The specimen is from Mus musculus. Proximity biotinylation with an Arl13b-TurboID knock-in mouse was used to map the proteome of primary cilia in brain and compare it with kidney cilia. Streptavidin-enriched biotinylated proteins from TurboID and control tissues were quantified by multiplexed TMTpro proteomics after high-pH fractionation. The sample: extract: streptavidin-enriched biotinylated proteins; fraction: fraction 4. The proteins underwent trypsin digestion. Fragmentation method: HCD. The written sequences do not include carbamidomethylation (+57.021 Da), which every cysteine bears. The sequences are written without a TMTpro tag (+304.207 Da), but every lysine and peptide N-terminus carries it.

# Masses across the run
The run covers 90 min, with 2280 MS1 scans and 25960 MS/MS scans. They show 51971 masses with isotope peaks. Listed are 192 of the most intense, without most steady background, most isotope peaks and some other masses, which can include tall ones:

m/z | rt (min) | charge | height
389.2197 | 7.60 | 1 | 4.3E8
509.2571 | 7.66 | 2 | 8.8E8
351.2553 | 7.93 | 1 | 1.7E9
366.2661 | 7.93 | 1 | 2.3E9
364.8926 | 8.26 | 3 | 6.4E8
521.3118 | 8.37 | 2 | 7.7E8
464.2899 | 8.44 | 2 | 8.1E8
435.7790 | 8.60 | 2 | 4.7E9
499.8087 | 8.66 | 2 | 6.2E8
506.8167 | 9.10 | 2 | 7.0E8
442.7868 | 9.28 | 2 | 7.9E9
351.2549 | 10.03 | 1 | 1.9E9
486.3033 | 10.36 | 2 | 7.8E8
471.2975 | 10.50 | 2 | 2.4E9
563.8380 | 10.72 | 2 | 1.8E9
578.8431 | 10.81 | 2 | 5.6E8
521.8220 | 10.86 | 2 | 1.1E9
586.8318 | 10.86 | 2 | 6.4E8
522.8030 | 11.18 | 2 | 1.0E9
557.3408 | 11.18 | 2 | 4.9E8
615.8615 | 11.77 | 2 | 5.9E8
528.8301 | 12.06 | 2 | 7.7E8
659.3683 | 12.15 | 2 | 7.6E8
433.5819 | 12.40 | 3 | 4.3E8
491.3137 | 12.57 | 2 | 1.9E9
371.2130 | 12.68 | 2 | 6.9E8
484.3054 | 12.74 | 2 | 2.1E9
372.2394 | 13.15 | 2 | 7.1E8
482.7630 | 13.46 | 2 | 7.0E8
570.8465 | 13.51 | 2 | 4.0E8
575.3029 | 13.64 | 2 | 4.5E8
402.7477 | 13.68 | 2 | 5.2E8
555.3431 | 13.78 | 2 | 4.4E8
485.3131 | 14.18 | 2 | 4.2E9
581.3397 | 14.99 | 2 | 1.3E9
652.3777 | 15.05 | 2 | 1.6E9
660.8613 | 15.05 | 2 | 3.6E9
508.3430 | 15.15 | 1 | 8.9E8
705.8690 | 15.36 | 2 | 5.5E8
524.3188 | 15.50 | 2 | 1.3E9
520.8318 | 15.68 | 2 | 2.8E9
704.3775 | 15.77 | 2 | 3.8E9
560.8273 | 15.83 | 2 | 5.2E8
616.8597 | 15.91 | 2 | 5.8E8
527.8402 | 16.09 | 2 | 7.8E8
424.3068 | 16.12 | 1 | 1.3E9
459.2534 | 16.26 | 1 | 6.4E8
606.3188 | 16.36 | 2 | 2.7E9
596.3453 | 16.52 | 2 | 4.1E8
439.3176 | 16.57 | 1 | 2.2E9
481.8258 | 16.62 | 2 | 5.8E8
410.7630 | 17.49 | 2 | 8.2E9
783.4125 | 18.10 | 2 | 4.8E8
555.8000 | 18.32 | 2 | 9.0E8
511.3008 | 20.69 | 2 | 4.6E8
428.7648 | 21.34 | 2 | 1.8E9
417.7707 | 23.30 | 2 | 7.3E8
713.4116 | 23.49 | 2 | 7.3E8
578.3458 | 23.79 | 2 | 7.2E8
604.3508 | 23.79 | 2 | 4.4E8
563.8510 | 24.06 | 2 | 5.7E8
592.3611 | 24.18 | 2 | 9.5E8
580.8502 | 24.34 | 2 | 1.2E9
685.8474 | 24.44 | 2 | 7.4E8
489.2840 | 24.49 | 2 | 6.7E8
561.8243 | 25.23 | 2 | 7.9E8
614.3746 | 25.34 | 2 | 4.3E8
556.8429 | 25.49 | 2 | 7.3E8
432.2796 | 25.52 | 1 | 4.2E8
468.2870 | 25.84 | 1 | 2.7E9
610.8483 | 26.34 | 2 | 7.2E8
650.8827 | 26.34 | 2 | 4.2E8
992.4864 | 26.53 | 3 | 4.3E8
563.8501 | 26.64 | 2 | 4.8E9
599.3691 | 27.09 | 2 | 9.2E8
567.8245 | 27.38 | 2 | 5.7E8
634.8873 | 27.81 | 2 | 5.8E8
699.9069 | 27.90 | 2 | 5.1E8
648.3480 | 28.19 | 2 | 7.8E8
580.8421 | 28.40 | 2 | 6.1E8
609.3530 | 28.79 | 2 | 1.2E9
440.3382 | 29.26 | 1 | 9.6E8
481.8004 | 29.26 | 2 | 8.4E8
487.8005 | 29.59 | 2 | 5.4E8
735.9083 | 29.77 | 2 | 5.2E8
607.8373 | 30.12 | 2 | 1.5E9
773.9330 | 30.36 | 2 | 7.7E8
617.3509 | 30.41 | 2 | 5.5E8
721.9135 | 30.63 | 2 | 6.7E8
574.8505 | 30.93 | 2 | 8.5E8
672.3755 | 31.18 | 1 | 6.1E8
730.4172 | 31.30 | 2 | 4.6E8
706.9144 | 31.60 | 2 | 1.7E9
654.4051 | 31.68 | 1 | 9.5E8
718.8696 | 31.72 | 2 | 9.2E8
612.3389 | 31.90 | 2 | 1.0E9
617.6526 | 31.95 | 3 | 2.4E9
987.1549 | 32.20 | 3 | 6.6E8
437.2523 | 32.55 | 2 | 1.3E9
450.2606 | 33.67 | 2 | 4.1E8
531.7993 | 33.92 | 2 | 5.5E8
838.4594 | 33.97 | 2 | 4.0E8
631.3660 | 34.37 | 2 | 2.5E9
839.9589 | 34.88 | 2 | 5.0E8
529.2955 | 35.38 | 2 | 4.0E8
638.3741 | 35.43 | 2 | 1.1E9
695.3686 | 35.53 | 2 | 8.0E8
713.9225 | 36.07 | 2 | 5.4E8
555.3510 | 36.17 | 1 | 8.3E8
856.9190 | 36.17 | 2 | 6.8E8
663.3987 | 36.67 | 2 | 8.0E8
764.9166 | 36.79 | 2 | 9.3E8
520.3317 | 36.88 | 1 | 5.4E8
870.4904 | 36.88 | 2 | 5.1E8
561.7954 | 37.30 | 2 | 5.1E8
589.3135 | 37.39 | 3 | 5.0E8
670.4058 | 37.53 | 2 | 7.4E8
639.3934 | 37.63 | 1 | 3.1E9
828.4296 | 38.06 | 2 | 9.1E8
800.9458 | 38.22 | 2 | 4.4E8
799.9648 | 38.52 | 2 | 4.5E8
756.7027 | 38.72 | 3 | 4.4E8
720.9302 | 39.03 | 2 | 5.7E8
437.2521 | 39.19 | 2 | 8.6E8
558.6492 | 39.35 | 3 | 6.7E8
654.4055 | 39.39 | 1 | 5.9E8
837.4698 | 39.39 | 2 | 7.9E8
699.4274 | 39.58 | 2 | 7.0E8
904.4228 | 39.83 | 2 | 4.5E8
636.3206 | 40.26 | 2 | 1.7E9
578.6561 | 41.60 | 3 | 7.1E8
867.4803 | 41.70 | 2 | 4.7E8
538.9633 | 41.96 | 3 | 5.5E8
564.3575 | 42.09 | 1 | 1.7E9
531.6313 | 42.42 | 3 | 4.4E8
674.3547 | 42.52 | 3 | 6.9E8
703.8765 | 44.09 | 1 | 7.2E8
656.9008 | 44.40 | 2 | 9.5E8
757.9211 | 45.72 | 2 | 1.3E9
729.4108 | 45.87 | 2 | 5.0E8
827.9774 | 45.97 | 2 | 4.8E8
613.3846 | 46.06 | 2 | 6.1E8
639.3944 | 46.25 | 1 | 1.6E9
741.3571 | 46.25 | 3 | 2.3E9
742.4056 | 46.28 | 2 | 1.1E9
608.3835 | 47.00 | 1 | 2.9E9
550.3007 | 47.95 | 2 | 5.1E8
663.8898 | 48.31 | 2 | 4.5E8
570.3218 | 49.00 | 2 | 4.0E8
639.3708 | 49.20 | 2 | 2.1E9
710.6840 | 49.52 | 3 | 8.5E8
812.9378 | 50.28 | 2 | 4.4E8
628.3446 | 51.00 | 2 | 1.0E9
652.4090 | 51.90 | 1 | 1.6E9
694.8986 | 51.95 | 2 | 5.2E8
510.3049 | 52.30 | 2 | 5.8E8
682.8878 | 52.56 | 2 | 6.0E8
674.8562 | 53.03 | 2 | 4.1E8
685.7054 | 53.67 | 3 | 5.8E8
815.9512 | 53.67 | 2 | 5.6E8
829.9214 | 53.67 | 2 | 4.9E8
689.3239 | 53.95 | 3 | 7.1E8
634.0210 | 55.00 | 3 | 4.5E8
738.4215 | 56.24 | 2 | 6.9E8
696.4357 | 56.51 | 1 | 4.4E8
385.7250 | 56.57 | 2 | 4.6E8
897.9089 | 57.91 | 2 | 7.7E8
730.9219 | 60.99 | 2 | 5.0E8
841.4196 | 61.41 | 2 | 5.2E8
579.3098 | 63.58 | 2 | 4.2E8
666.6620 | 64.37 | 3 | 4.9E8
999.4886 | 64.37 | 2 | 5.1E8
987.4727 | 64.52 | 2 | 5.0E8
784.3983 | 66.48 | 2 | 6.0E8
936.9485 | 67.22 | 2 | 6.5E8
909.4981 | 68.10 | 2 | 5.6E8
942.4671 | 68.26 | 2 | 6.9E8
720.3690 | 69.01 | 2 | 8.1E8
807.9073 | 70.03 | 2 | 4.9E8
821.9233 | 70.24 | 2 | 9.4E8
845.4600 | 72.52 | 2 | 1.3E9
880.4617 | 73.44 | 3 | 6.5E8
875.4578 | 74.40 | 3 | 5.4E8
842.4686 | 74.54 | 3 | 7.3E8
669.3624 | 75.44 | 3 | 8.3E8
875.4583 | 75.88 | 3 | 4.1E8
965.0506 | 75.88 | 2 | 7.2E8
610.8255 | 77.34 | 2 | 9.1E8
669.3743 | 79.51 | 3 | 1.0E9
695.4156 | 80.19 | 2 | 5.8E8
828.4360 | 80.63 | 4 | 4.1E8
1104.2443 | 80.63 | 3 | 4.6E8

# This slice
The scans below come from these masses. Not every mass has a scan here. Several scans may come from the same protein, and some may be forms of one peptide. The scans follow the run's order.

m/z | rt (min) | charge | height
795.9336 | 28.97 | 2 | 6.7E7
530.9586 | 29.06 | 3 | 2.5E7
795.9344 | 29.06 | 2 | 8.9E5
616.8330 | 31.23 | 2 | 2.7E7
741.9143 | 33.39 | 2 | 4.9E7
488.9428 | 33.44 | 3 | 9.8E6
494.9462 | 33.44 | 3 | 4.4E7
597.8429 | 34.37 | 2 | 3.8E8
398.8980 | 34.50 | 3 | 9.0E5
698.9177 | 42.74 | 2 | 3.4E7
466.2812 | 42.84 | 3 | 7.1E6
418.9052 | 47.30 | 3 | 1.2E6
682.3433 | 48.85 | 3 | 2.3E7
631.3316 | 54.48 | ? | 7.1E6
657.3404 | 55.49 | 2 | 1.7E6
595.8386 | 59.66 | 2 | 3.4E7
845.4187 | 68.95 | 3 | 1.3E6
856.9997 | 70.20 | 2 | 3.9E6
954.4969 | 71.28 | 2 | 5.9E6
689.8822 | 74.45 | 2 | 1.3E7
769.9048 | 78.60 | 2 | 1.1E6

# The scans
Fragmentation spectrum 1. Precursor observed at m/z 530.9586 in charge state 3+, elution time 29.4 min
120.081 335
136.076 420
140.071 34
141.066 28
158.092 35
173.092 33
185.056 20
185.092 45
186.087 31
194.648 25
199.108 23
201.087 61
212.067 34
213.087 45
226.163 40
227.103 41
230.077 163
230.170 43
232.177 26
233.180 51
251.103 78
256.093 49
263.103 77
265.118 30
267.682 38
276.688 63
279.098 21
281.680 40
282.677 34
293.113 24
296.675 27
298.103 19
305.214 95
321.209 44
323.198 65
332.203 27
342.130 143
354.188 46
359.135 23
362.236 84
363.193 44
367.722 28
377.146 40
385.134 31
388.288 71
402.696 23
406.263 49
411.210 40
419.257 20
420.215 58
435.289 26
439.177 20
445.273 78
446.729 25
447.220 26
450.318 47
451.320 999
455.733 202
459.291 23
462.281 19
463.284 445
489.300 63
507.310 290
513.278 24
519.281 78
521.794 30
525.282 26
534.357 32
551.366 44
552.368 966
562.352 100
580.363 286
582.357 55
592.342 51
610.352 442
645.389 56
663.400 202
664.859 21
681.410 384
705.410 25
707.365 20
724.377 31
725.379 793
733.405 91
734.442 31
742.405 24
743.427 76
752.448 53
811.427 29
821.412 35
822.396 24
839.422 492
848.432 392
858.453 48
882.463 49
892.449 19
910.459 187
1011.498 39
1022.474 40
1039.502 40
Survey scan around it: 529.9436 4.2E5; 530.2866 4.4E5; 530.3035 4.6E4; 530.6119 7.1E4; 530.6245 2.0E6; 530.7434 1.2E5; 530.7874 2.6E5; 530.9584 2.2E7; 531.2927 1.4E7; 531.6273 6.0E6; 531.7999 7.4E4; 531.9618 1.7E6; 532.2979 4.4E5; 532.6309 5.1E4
Peptide candidates:
1) GTFDNAETK 99%
Source protein: Cytoplasmic dynein 1 heavy chain 1 (Dync1h1, Q9JHU4)
Interpreted peaks: 451.320 [y1]; 226.163 [y1²⁺]; 552.368 [y2]; 276.688 [y2²⁺]; 681.410 [y3]; 752.448 [y4]; 362.236 [b1]; 463.284 [b2]; 610.352 [b3]; 725.379 [b4]; 839.422 [b5]; 910.459 [b6]; 1039.502 [b7]; 534.357 [y2-H2O]; 267.682 [y2-H2O²⁺]; 663.400 [y3-H2O]; 332.203 [y3-H2O²⁺]; 734.442 [y4-H2O]; 367.722 [y4-H2O²⁺]; 445.273 [b2-H2O]; 592.342 [b3-H2O]; 707.365 [b4-H2O]; 821.412 [b5-H2O]; 822.396 [b5-NH3]; 892.449 [b6-H2O]; 1022.474 [b7-NH3]; 435.289 [a2]; 582.357 [a3]; 811.427 [a5]; 882.463 [a6]; 525.282 [p-NH3³⁺]; 158.092 [internal NA-CO]; 173.092 [internal AE-CO]; 186.087 [internal NA]; 201.087 [internal AE]; 230.077 [internal DN]; 263.103 [internal FD]; 377.146 [internal FDN]; 120.081 [Imm-F]; 305.214 [tag ion]

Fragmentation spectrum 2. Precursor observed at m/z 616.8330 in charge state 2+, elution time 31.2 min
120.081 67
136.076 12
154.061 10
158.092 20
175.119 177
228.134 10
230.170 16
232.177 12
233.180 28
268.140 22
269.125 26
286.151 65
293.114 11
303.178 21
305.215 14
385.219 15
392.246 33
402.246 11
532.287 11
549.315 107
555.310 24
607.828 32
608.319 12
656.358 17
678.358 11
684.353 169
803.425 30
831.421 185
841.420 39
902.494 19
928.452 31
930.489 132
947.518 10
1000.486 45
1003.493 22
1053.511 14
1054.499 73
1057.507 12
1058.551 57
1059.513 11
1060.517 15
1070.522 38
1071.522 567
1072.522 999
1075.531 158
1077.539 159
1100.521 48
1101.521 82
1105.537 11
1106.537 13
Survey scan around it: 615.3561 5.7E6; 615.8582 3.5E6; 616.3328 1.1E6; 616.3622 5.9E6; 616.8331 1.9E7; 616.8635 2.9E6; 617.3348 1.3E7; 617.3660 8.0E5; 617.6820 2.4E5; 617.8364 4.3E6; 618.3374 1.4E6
Peptide candidates:
1) SYEFVQR 99%
Source protein: Cytoplasmic dynein 1 heavy chain 1 (Dync1h1, Q9JHU4)
Interpreted peaks: 175.119 [y1]; 303.178 [y2]; 402.246 [y3]; 549.315 [y4]; 678.358 [y5]; 841.420 [y6]; 392.246 [b1]; 555.310 [b2]; 684.353 [b3]; 831.421 [b4]; 930.489 [b5]; 1058.551 [b6]; 158.092 [y1-NH3]; 286.151 [y2-NH3]; 385.219 [y3-NH3]; 532.287 [y4-NH3]; 656.358 [a3]; 803.425 [a4]; 902.494 [a5]; 607.828 [p-H2O²⁺]; 608.319 [p-NH3²⁺]; 120.081 [Imm-F]; 136.076 [Imm-Y]; 305.215 [tag ion]

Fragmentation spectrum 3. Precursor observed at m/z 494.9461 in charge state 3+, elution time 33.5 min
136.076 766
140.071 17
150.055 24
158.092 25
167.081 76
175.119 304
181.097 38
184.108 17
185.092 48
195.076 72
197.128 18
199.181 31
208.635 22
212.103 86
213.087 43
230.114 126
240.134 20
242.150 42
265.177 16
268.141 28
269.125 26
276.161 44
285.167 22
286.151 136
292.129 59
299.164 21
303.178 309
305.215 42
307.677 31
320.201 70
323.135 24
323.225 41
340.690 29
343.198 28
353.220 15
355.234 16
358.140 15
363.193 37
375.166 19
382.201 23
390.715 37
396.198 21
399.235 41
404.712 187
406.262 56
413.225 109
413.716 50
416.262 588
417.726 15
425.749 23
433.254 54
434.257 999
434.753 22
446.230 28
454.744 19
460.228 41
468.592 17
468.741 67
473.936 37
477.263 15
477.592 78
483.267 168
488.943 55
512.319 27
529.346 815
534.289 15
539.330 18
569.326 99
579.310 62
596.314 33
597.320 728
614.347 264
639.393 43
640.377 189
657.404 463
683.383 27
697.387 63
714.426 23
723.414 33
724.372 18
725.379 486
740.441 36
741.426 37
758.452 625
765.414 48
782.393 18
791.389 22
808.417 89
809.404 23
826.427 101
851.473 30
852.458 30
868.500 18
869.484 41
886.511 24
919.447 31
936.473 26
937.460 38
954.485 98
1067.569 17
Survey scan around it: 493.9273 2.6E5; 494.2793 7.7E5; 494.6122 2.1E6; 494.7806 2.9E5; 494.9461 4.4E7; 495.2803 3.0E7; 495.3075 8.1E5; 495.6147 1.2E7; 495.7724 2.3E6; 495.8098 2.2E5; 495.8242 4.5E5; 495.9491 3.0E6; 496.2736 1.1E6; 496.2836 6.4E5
Peptide candidates:
1) EYQTQLIQR 99%
Source protein: Cytoplasmic dynein 1 heavy chain 1 (Dync1h1, Q9JHU4)
Interpreted peaks: 175.119 [y1]; 303.178 [y2]; 416.262 [y3]; 208.635 [y3²⁺]; 529.346 [y4]; 265.177 [y4²⁺]; 657.404 [y5]; 758.452 [y6]; 886.511 [y7]; 434.257 [b1]; 597.320 [b2]; 725.379 [b3]; 826.427 [b4]; 954.485 [b5]; 1067.569 [b6]; 158.092 [y1-NH3]; 285.167 [y2-H2O]; 286.151 [y2-NH3]; 399.235 [y3-NH3]; 512.319 [y4-NH3]; 640.377 [y5-NH3]; 740.441 [y6-H2O]; 741.426 [y6-NH3]; 868.500 [y7-H2O]; 869.484 [y7-NH3]; 434.753 [y7-H2O²⁺]; 579.310 [b2-H2O]; 808.417 [b4-H2O]; 809.404 [b4-NH3]; 936.473 [b5-H2O]; 937.460 [b5-NH3]; 406.262 [a1]; 569.326 [a2]; 697.387 [a3]; 488.943 [p-H2O³⁺]; 212.103 [internal QT-H2O]; 230.114 [internal QT]; 242.150 [internal QL]; 292.129 [internal YQ]; 343.198 [internal TQL]; 355.234 [internal QLI]; 136.076 [Imm-Y]; 305.215 [tag ion]

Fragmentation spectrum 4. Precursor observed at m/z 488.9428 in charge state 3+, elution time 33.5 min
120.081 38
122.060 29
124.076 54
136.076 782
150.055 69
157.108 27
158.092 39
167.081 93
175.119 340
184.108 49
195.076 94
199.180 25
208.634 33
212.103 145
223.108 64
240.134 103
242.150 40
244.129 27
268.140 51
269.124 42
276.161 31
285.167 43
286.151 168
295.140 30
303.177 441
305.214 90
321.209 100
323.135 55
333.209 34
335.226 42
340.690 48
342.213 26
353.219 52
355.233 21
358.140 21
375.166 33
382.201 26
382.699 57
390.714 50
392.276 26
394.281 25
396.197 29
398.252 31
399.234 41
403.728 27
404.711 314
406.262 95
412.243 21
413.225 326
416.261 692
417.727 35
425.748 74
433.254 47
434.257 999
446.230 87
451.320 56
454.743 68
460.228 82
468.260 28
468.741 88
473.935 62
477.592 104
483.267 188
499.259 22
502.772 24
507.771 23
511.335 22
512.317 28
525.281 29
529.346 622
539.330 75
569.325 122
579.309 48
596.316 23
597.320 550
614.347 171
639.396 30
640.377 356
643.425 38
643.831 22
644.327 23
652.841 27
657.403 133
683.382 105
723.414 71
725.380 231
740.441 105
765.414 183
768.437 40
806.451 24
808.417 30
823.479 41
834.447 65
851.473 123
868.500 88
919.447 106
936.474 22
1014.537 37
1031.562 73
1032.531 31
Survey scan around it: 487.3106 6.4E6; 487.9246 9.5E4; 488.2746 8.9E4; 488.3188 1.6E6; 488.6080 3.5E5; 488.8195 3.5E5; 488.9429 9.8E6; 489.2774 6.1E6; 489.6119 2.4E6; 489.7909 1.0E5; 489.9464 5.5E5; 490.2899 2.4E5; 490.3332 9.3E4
Against scan 3, the neutral mass is about 18.01 Da lighter. The peaks in common include scan 3's b2, b3, y1, y2, y3, y3²⁺, y4 and y5. Shifted by that mass: scan 3's b4 to 808.417, b5 to 936.474, y6 to 740.441, y7 to 868.500.
Peptide candidates:
1) EYQT(-h2o)QLIQR 90%
Source protein: Cytoplasmic dynein 1 heavy chain 1 (Dync1h1, Q9JHU4)
Interpreted peaks: 175.119 [y1]; 303.177 [y2]; 416.261 [y3]; 208.634 [y3²⁺]; 529.346 [y4]; 657.403 [y5]; 740.441 [y6]; 868.500 [y7]; 1031.562 [y8]; 434.257 [b1]; 597.320 [b2]; 725.380 [b3]; 808.417 [b4]; 936.474 [b5]; 157.108 [y1-H2O]; 158.092 [y1-NH3]; 285.167 [y2-H2O]; 286.151 [y2-NH3]; 398.252 [y3-H2O]; 399.234 [y3-NH3]; 511.335 [y4-H2O]; 512.317 [y4-NH3]; 640.377 [y5-NH3]; 723.414 [y6-NH3]; 851.473 [y7-NH3]; 425.748 [y7-H2O²⁺]; 1014.537 [y8-NH3]; 507.771 [y8-NH3²⁺]; 579.309 [b2-H2O]; 919.447 [b5-NH3]; 1032.531 [b6-NH3]; 406.262 [a1]; 569.325 [a2]; 483.267 [p-NH3³⁺]; 184.108 [internal QT(-h2o)-CO]; 212.103 [internal QT(-h2o)]; 242.150 [internal QL]; 355.233 [internal QLI]; 375.166 [internal YQT(-h2o)]; 136.076 [Imm-Y]; 305.214 [tag ion]

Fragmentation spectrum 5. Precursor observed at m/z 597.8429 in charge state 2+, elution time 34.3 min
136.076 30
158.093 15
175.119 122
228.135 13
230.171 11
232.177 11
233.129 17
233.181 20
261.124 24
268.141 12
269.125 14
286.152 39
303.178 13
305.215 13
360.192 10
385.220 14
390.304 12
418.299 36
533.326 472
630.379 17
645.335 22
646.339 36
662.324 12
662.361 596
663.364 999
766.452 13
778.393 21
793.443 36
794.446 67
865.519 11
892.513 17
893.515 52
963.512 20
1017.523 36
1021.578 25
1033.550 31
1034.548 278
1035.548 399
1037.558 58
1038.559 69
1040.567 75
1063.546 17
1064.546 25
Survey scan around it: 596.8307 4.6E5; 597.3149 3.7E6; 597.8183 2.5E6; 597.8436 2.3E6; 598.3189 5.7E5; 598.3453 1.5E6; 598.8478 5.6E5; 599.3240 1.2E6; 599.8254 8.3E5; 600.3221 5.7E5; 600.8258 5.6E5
Peptide candidates:
1) LDPYVQR 99%
Source protein: Cytoplasmic dynein 1 heavy chain 1 (Dync1h1, Q9JHU4)
Interpreted peaks: 175.119 [y1]; 303.178 [y2]; 662.361 [y5]; 418.299 [b1]; 533.326 [b2]; 630.379 [b3]; 793.443 [b4]; 892.513 [b5]; 158.093 [y1-NH3]; 286.152 [y2-NH3]; 385.220 [y3-NH3]; 645.335 [y5-NH3]; 390.304 [a1]; 360.192 [internal PYV]; 136.076 [Imm-Y]; 305.215 [tag ion]

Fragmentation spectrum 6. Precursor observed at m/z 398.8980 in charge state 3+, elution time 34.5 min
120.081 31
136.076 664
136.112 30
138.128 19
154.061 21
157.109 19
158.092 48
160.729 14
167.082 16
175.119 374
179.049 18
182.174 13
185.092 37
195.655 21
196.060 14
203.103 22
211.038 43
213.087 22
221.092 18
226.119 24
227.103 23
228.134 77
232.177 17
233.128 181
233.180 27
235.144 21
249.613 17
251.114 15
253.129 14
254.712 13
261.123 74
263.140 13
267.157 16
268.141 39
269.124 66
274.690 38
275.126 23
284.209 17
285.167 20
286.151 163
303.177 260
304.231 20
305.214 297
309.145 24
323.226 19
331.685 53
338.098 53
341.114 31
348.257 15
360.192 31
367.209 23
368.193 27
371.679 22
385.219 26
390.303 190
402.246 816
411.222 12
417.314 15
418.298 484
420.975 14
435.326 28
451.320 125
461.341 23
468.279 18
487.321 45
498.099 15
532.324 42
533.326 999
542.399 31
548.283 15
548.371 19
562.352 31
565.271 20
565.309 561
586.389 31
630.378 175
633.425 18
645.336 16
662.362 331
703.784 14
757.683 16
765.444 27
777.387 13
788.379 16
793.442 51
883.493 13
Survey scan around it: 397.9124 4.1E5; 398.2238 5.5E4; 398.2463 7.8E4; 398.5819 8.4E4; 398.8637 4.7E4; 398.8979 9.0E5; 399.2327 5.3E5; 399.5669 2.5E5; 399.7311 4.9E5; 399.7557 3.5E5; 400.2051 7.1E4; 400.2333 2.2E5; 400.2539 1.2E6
The same neutral mass as scan 5, in a different charge state and at about the same time. Recurring here: scan 5's b1, b2, b3, b4, y1, y2 and y5.
Peptide candidates:
1) LDPYVQR 99%
Source protein: Cytoplasmic dynein 1 heavy chain 1 (Dync1h1, Q9JHU4)
Interpreted peaks: 175.119 [y1]; 303.177 [y2]; 402.246 [y3]; 565.309 [y4]; 662.362 [y5]; 331.685 [y5²⁺]; 777.387 [y6]; 418.298 [b1]; 533.326 [b2]; 630.378 [b3]; 793.442 [b4]; 157.109 [y1-H2O]; 158.092 [y1-NH3]; 285.167 [y2-H2O]; 286.151 [y2-NH3]; 385.219 [y3-NH3]; 548.283 [y4-NH3]; 645.336 [y5-NH3]; 390.303 [a1]; 765.444 [a4]; 185.092 [internal DP-CO]; 213.087 [internal DP]; 228.134 [internal VQ]; 233.128 [internal PY-CO]; 235.144 [internal YV-CO]; 261.123 [internal PY]; 263.140 [internal YV]; 360.192 [internal PYV]; 136.076 [Imm-Y]; 305.214 [tag ion]

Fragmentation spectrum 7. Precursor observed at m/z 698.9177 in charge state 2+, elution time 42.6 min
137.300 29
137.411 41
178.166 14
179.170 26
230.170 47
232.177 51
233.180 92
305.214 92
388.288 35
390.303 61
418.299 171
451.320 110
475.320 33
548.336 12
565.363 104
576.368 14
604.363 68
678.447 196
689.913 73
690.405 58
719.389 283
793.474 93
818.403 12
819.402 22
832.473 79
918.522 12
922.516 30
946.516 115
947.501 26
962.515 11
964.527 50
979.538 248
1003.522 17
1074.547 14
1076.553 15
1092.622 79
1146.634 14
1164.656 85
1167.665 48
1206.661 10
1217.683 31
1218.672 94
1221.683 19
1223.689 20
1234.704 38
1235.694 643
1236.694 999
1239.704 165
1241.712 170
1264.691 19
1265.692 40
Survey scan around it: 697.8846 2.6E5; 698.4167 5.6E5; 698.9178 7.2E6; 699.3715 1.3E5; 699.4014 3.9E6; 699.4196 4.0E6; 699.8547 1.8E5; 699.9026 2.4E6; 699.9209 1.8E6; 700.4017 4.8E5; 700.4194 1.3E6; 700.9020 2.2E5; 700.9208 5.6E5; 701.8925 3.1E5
Peptide candidates:
1) LGEDLNK 99%
Source protein: Cytoplasmic dynein 1 heavy chain 1 (Dync1h1, Q9JHU4)
Interpreted peaks: 451.320 [y1]; 565.363 [y2]; 678.447 [y3]; 793.474 [y4]; 922.516 [y5]; 979.538 [y6]; 418.299 [b1]; 475.320 [b2]; 604.363 [b3]; 719.389 [b4]; 832.473 [b5]; 946.516 [b6]; 548.336 [y2-NH3]; 962.515 [y6-NH3]; 390.303 [a1]; 576.368 [a3]; 918.522 [a6]; 689.913 [p-H2O²⁺]; 690.405 [p-NH3²⁺]; 305.214 [tag ion]

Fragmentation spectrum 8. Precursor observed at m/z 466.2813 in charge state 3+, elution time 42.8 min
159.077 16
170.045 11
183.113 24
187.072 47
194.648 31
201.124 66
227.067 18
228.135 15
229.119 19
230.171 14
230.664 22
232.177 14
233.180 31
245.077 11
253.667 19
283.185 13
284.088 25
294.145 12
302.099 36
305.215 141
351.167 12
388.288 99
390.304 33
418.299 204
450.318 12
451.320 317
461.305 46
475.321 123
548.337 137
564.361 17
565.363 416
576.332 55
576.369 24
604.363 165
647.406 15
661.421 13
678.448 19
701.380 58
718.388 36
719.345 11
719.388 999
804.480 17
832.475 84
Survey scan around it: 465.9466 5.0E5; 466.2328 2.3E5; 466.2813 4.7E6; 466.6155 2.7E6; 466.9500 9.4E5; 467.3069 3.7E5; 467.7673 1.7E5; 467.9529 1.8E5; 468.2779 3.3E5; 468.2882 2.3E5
The same neutral mass as scan 7, in a different charge state and at about the same time. Recurring here: that scan's b1, b2, b3, b4, b5, y1, y2 and y3.
Peptide candidates:
1) LGEDLNK 99%
Source protein: Cytoplasmic dynein 1 heavy chain 1 (Dync1h1, Q9JHU4)
Interpreted peaks: 451.320 [y1]; 565.363 [y2]; 283.185 [y2²⁺]; 678.448 [y3]; 418.299 [b1]; 475.321 [b2]; 604.363 [b3]; 719.388 [b4]; 832.475 [b5]; 548.337 [y2-NH3]; 661.421 [y3-NH3]; 701.380 [b4-H2O]; 390.304 [a1]; 576.369 [a3]; 804.480 [a5]; 159.077 [internal GE-CO]; 187.072 [internal GE]; 201.124 [internal DL-CO]; 227.067 [internal ED-H2O]; 228.135 [internal LN]; 229.119 [internal DL]; 245.077 [internal ED]; 284.088 [internal GED-H2O]; 302.099 [internal GED]; 305.215 [tag ion]

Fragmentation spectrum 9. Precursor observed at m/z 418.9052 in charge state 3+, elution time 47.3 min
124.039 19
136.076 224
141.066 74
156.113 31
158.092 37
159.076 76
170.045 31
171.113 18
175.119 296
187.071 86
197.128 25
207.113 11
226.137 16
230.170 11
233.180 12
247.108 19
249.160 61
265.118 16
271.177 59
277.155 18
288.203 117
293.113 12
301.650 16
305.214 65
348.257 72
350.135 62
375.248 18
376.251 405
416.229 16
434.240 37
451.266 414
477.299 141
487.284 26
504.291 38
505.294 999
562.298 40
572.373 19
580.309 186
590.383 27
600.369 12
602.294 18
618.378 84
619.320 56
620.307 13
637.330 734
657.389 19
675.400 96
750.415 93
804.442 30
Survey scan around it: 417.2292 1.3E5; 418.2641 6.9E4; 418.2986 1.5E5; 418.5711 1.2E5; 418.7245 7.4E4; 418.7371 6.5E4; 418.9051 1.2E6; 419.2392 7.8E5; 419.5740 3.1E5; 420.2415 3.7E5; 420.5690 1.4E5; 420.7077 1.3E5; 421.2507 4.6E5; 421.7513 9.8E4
Peptide candidates:
1) AELGEYIR 99%
Source protein: Cytoplasmic dynein 1 heavy chain 1 (Dync1h1, Q9JHU4)
Interpreted peaks: 175.119 [y1]; 288.203 [y2]; 451.266 [y3]; 226.137 [y3²⁺]; 580.309 [y4]; 637.330 [y5]; 750.415 [y6]; 376.251 [b1]; 505.294 [b2]; 618.378 [b3]; 675.400 [b4]; 804.442 [b5]; 158.092 [y1-NH3]; 271.177 [y2-NH3]; 434.240 [y3-NH3]; 562.298 [y4-H2O]; 619.320 [y5-H2O]; 620.307 [y5-NH3]; 487.284 [b2-H2O]; 600.369 [b3-H2O]; 657.389 [b4-H2O]; 348.257 [a1]; 477.299 [a2]; 590.383 [a3]; 159.076 [internal GE-CO]; 171.113 [internal LG]; 187.071 [internal GE]; 249.160 [internal YI-CO]; 265.118 [internal EY-CO]; 277.155 [internal YI]; 293.113 [internal EY]; 350.135 [internal GEY]; 136.076 [Imm-Y]; 305.214 [tag ion]

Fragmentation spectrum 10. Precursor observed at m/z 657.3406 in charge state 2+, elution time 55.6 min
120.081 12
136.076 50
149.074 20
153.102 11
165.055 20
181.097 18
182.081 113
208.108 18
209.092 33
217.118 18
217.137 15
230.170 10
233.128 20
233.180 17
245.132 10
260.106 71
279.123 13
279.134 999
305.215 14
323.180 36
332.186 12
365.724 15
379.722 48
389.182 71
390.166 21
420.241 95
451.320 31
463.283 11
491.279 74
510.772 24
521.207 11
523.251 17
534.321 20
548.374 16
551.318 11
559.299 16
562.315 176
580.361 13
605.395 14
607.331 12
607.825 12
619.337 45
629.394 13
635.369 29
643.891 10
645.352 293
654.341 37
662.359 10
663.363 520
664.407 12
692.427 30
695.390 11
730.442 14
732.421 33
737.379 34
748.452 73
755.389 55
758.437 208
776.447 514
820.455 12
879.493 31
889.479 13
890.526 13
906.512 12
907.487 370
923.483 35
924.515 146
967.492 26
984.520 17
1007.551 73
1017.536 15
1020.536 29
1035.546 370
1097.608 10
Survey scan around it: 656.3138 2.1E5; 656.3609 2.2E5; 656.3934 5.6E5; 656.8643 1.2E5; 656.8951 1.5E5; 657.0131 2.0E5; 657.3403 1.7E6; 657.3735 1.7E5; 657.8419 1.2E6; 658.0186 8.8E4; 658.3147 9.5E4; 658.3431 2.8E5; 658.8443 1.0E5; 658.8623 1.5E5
Peptide candidates:
1) DAATIMQPY 99%
Source protein: Cytoplasmic dynein 1 heavy chain 1 (Dync1h1, Q9JHU4)
Interpreted peaks: 182.081 [y1]; 279.134 [y2]; 420.241 [b1]; 491.279 [b2]; 562.315 [b3]; 663.363 [b4]; 776.447 [b5]; 907.487 [b6]; 1035.546 [b7]; 389.182 [y3-H2O]; 390.166 [y3-NH3]; 521.207 [y4-NH3]; 645.352 [b4-H2O]; 758.437 [b5-H2O]; 889.479 [b6-H2O]; 1017.536 [b7-H2O]; 463.283 [a2]; 534.321 [a3]; 635.369 [a4]; 748.452 [a5]; 879.493 [a6]; 1007.551 [a7]; 217.137 [internal IM-CO]; 245.132 [internal IM]; 260.106 [internal MQ]; 136.076 [Imm-Y]; 305.215 [tag ion]

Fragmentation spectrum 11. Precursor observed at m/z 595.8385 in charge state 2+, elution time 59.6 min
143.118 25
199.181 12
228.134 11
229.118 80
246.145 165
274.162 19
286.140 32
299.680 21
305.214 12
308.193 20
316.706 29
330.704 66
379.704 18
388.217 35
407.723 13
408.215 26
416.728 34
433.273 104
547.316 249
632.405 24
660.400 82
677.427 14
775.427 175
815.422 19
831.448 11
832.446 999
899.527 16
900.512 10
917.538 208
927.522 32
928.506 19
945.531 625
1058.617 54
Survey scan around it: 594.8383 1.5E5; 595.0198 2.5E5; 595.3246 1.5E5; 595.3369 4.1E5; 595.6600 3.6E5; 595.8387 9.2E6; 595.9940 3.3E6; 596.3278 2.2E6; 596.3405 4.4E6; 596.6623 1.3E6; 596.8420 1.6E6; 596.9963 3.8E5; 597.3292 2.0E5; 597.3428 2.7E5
Peptide candidates:
1) QNLDGLLN 99%
Source protein: Cytoplasmic dynein 1 heavy chain 1 (Dync1h1, Q9JHU4)
Interpreted peaks: 246.145 [y2]; 433.273 [b1]; 547.316 [b2]; 660.400 [b3]; 775.427 [b4]; 832.446 [b5]; 945.531 [b6]; 1058.617 [b7]; 228.134 [y2-H2O]; 229.118 [y2-NH3]; 815.422 [b5-NH3]; 927.522 [b6-H2O]; 928.506 [b6-NH3]; 632.405 [a3]; 917.538 [a6]; 286.140 [internal LDG]; 305.214 [tag ion]

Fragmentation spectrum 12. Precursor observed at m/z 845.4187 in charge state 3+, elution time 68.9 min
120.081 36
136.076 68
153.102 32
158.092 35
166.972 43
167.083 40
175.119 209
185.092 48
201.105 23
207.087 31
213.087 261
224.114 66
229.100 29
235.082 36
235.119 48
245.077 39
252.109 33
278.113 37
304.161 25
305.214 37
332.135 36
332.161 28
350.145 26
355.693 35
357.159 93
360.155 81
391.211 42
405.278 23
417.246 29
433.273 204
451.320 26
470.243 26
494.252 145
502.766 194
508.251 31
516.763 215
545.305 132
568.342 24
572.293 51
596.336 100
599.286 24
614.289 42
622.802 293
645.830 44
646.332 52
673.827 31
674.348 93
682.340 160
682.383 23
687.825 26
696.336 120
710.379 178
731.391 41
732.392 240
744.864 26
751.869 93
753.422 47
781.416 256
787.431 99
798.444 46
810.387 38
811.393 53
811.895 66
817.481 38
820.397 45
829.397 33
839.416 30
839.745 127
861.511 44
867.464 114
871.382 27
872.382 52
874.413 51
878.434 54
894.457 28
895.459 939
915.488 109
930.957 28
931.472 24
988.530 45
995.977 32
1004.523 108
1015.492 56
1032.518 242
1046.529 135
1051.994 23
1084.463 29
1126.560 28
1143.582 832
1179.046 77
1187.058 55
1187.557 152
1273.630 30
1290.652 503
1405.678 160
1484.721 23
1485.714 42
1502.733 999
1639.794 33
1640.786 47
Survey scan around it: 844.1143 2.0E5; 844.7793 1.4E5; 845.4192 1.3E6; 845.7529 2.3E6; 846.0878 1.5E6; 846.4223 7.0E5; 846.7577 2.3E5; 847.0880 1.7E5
Peptide candidates:
1) QYNANHPDFPMQIEQLER 99%
Source protein: Cytoplasmic dynein 1 heavy chain 1 (Dync1h1, Q9JHU4)
Interpreted peaks: 175.119 [y1]; 304.161 [y2]; 417.246 [y3]; 545.305 [y4]; 674.348 [y5]; 787.431 [y6]; 915.488 [y7]; 1046.529 [y8]; 1143.582 [y9]; 572.293 [y9²⁺]; 1290.652 [y10]; 645.830 [y10²⁺]; 1405.678 [y11]; 1502.733 [y12]; 751.869 [y12²⁺]; 1639.794 [y13]; 820.397 [y13²⁺]; 433.273 [b1]; 596.336 [b2]; 710.379 [b3]; 781.416 [b4]; 895.459 [b5]; 1032.518 [b6]; 516.763 [b6²⁺]; 622.802 [b8²⁺]; 696.336 [b9²⁺]; 744.864 [b10²⁺]; 810.387 [b11²⁺]; 874.413 [b12²⁺]; 930.957 [b13²⁺]; 158.092 [y1-NH3]; 1126.560 [y9-NH3]; 1273.630 [y10-NH3]; 1484.721 [y12-H2O]; 1485.714 [y12-NH3]; 811.393 [y13-H2O²⁺]; 878.434 [b5-NH3]; 1015.492 [b6-NH3]; 508.251 [b6-NH3²⁺]; 614.289 [b8-NH3²⁺]; 687.825 [b9-NH3²⁺]; 405.278 [a1]; 568.342 [a2]; 682.383 [a3]; 753.422 [a4]; 867.464 [a5]; 1004.523 [a6]; 839.416 [p-H2O³⁺]; 839.745 [p-NH3³⁺]; 185.092 [internal PD-CO]; 201.105 [internal PM-CO]; 213.087 [internal PD]; 224.114 [internal NH-CO]; 229.100 [internal PM]; 235.119 [internal HP]; 252.109 [internal NH]; 278.113 [internal YN]; 350.145 [internal HPD]; 357.159 [internal PMQ]; 360.155 [internal PDF]; 470.243 [internal PMQI]; 599.286 [internal PMQIE]; 120.081 [Imm-F]; 136.076 [Imm-Y]; 305.214 [tag ion]; 646.332 [y10²⁺ isotope]; 811.895 [y13-H2O²⁺ isotope]; 1640.786 [y13 isotope]

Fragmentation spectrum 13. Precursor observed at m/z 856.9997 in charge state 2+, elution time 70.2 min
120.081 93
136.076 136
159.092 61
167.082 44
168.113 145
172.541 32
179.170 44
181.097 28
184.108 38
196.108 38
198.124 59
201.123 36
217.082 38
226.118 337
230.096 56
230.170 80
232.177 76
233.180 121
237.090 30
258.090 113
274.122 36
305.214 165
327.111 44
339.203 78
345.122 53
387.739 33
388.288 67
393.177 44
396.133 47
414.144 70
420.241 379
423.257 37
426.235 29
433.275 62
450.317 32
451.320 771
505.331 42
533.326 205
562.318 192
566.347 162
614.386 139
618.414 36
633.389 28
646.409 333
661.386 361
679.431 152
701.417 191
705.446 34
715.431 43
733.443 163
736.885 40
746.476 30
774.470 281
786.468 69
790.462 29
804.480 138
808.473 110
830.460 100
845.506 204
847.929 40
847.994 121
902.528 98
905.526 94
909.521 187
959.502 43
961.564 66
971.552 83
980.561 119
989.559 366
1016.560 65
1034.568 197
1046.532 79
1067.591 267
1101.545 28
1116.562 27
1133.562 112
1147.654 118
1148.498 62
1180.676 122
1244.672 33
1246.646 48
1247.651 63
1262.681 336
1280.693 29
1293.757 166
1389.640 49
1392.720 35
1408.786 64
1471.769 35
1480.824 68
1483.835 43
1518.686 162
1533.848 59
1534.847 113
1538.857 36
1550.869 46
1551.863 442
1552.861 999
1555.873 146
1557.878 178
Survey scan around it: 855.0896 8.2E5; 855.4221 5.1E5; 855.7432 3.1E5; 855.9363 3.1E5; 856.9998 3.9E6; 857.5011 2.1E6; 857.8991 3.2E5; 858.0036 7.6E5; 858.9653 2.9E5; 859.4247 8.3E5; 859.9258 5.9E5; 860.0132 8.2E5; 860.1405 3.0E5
Peptide candidates:
1) DLLSATELDK 99%
Source protein: Cytoplasmic dynein 1 heavy chain 1 (Dync1h1, Q9JHU4)
Interpreted peaks: 451.320 [y1]; 566.347 [y2]; 679.431 [y3]; 808.473 [y4]; 909.521 [y5]; 980.561 [y6]; 1067.591 [y7]; 1180.676 [y8]; 1293.757 [y9]; 420.241 [b1]; 533.326 [b2]; 646.409 [b3]; 733.443 [b4]; 804.480 [b5]; 905.526 [b6]; 1034.568 [b7]; 1147.654 [b8]; 1262.681 [b9]; 790.462 [y4-H2O]; 715.431 [b4-H2O]; 786.468 [b5-H2O]; 1016.560 [b7-H2O]; 1244.672 [b9-H2O]; 505.331 [a2]; 618.414 [a3]; 705.446 [a4]; 847.994 [p-H2O²⁺]; 305.214 [tag ion]

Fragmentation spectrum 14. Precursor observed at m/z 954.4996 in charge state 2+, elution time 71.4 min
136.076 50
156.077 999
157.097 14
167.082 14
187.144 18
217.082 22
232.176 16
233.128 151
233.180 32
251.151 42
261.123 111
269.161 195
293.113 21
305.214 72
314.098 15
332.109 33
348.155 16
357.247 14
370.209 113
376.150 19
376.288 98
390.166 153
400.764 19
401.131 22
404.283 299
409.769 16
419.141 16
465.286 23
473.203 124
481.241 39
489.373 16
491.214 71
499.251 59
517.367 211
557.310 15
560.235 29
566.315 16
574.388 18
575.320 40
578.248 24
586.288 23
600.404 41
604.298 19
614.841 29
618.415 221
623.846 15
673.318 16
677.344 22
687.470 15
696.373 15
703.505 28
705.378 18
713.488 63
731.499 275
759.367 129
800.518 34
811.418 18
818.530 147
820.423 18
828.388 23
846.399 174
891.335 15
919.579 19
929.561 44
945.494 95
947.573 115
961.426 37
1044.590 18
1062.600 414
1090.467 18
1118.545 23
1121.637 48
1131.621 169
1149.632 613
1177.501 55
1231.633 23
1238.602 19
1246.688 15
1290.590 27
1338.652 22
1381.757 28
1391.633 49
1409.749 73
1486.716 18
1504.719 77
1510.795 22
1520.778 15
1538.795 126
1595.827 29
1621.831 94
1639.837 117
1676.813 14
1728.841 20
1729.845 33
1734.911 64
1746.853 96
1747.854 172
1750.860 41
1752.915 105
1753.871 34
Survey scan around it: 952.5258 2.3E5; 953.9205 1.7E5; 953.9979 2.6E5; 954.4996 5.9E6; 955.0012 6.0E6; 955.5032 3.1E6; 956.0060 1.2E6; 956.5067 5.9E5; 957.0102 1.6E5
Peptide candidates:
1) VLTLSEDSPYETLH 99%
Source protein: Cytoplasmic dynein 1 heavy chain 1 (Dync1h1, Q9JHU4)
Interpreted peaks: 156.077 [y1]; 269.161 [y2]; 370.209 [y3]; 499.251 [y4]; 759.367 [y6]; 846.399 [y7]; 961.426 [y8]; 1090.467 [y9]; 1177.501 [y10]; 1290.590 [y11]; 1391.633 [y12]; 1504.719 [y13]; 404.283 [b1]; 517.367 [b2]; 618.415 [b3]; 731.499 [b4]; 818.530 [b5]; 947.573 [b6]; 1062.600 [b7]; 1149.632 [b8]; 1246.688 [b9]; 1409.749 [b10]; 1538.795 [b11]; 1639.837 [b12]; 1752.915 [b13]; 251.151 [y2-H2O]; 481.241 [y4-H2O]; 828.388 [y7-H2O]; 1486.716 [y13-H2O]; 600.404 [b3-H2O]; 713.488 [b4-H2O]; 800.518 [b5-H2O]; 929.561 [b6-H2O]; 1044.590 [b7-H2O]; 1131.621 [b8-H2O]; 1520.778 [b11-H2O]; 1621.831 [b12-H2O]; 1734.911 [b13-H2O]; 376.288 [a1]; 489.373 [a2]; 703.505 [a4]; 919.579 [a6]; 1121.637 [a8]; 1381.757 [a10]; 1510.795 [a11]; 945.494 [p-H2O²⁺]; 217.082 [internal SE]; 233.128 [internal PY-CO]; 261.123 [internal PY]; 293.113 [internal YE]; 314.098 [internal SED-H2O]; 332.109 [internal SED]; 348.155 [internal SPY]; 390.166 [internal PYE]; 419.141 [internal SEDS]; 491.214 [internal PYET]; 604.298 [internal PYETL]; 136.076 [Imm-Y]; 305.214 [tag ion]

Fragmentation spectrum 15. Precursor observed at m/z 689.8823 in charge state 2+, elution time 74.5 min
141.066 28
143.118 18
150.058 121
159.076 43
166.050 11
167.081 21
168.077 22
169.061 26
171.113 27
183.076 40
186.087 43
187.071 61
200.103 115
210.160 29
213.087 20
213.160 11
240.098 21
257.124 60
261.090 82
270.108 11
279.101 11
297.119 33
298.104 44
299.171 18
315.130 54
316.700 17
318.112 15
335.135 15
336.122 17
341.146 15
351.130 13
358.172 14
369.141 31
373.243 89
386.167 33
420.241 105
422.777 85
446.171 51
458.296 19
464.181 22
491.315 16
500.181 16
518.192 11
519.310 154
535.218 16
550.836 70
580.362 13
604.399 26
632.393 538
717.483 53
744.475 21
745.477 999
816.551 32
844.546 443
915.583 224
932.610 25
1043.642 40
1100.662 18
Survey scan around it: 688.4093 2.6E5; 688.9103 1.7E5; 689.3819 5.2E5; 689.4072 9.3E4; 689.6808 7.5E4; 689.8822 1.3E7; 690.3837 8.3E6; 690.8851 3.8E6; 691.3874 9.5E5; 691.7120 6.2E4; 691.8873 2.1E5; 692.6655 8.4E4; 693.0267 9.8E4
Peptide candidates:
1) DVLLVAQGEM 99%
Source protein: Cytoplasmic dynein 1 heavy chain 1 (Dync1h1, Q9JHU4)
Interpreted peaks: 150.058 [y1]; 279.101 [y2]; 336.122 [y3]; 464.181 [y4]; 535.218 [y5]; 420.241 [b1]; 519.310 [b2]; 632.393 [b3]; 745.477 [b4]; 844.546 [b5]; 915.583 [b6]; 1043.642 [b7]; 1100.662 [b8]; 261.090 [y2-H2O]; 318.112 [y3-H2O]; 446.171 [y4-H2O]; 518.192 [y5-NH3]; 491.315 [a2]; 604.399 [a3]; 717.483 [a4]; 816.551 [a5]; 143.118 [internal VA-CO]; 159.076 [internal GE-CO]; 169.061 [internal GE-H2O]; 171.113 [internal VA]; 186.087 [internal QG]; 187.071 [internal GE]; 200.103 [internal AQ]; 213.160 [internal VL]; 257.124 [internal AQG]; 297.119 [internal QGE-H2O]; 299.171 [internal VAQ]; 315.130 [internal QGE]; 386.167 [internal AQGE]

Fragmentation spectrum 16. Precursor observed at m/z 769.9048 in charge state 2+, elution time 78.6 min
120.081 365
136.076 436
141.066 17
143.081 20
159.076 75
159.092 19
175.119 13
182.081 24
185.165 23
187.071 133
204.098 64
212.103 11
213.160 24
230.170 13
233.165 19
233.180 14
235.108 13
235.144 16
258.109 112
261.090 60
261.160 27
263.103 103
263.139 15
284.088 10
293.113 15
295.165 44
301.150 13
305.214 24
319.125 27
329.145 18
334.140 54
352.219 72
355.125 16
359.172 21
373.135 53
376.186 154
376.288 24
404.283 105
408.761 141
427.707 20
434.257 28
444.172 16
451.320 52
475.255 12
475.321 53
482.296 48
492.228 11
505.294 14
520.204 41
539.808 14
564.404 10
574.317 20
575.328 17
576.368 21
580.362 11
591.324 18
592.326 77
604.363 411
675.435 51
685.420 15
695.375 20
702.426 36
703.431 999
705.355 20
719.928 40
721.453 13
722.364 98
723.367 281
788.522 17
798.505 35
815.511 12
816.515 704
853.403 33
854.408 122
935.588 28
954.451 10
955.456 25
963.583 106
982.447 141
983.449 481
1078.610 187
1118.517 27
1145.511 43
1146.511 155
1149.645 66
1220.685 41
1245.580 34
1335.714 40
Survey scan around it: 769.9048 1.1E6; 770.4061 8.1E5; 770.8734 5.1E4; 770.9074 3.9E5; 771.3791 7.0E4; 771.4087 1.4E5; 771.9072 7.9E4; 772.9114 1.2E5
Peptide candidates:
1) VAEVLFDAADAN 99%
Source protein: Cytoplasmic dynein 1 heavy chain 1 (Dync1h1, Q9JHU4)
Interpreted peaks: 204.098 [y2]; 319.125 [y3]; 404.283 [b1]; 475.321 [b2]; 604.363 [b3]; 703.431 [b4]; 816.515 [b5]; 963.583 [b6]; 1078.610 [b7]; 1149.645 [b8]; 1220.685 [b9]; 1335.714 [b10]; 187.071 [y2-NH3]; 373.135 [y4-NH3]; 444.172 [y5-NH3]; 685.420 [b4-H2O]; 798.505 [b5-H2O]; 376.288 [a1]; 576.368 [a3]; 675.435 [a4]; 788.522 [a5]; 935.588 [a6]; 143.081 [internal AA]; 185.165 [internal VL-CO]; 213.160 [internal VL]; 233.165 [internal LF-CO]; 235.108 [internal FD-CO]; 258.109 [internal DAA]; 261.160 [internal LF]; 263.103 [internal FD]; 329.145 [internal AADA]; 334.140 [internal FDA]; 376.186 [internal LFD]; 475.255 [internal VLFD]; 120.081 [Imm-F]; 305.214 [tag ion]

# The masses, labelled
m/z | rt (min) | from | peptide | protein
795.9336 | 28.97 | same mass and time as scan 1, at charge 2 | GTFDNAETK | Dync1h1
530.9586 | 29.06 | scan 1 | GTFDNAETK | Dync1h1
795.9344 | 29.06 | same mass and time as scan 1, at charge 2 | GTFDNAETK | Dync1h1
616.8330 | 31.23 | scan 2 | SYEFVQR | Dync1h1
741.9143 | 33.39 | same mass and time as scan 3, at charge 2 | EYQTQLIQR | Dync1h1
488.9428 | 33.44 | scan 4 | EYQT(-h2o)QLIQR | Dync1h1
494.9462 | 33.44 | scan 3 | EYQTQLIQR | Dync1h1
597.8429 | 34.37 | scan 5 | LDPYVQR | Dync1h1
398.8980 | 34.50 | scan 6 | LDPYVQR | Dync1h1
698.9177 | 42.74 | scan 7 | LGEDLNK | Dync1h1
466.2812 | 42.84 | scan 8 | LGEDLNK | Dync1h1
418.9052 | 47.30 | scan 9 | AELGEYIR | Dync1h1
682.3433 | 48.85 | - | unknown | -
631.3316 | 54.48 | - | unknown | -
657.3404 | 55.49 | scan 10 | DAATIMQPY | Dync1h1
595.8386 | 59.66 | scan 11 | QNLDGLLN | Dync1h1
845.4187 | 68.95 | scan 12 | QYNANHPDFPMQIEQLER | Dync1h1
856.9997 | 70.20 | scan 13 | DLLSATELDK | Dync1h1
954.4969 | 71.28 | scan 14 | VLTLSEDSPYETLH | Dync1h1
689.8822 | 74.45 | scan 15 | DVLLVAQGEM | Dync1h1
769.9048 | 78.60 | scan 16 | VAEVLFDAADAN | Dync1h1

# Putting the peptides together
- Scans 1, 2, 3, 4, 5, 6, 7, 8, 9, 10, 11, 12, 13, 14, 15 and 16: 13 peptides of Cytoplasmic dynein 1 heavy chain 1 (Dync1h1, Q9JHU4). These scans cover residues 135-148, 341-350, 505-516, 601-609, 827-833, 1070-1076, 1089-1097, 1359-1366, 1380-1386, 1446-1455, 2416-2424, 2469-2486 and 2510-2517 of its 4644 residues.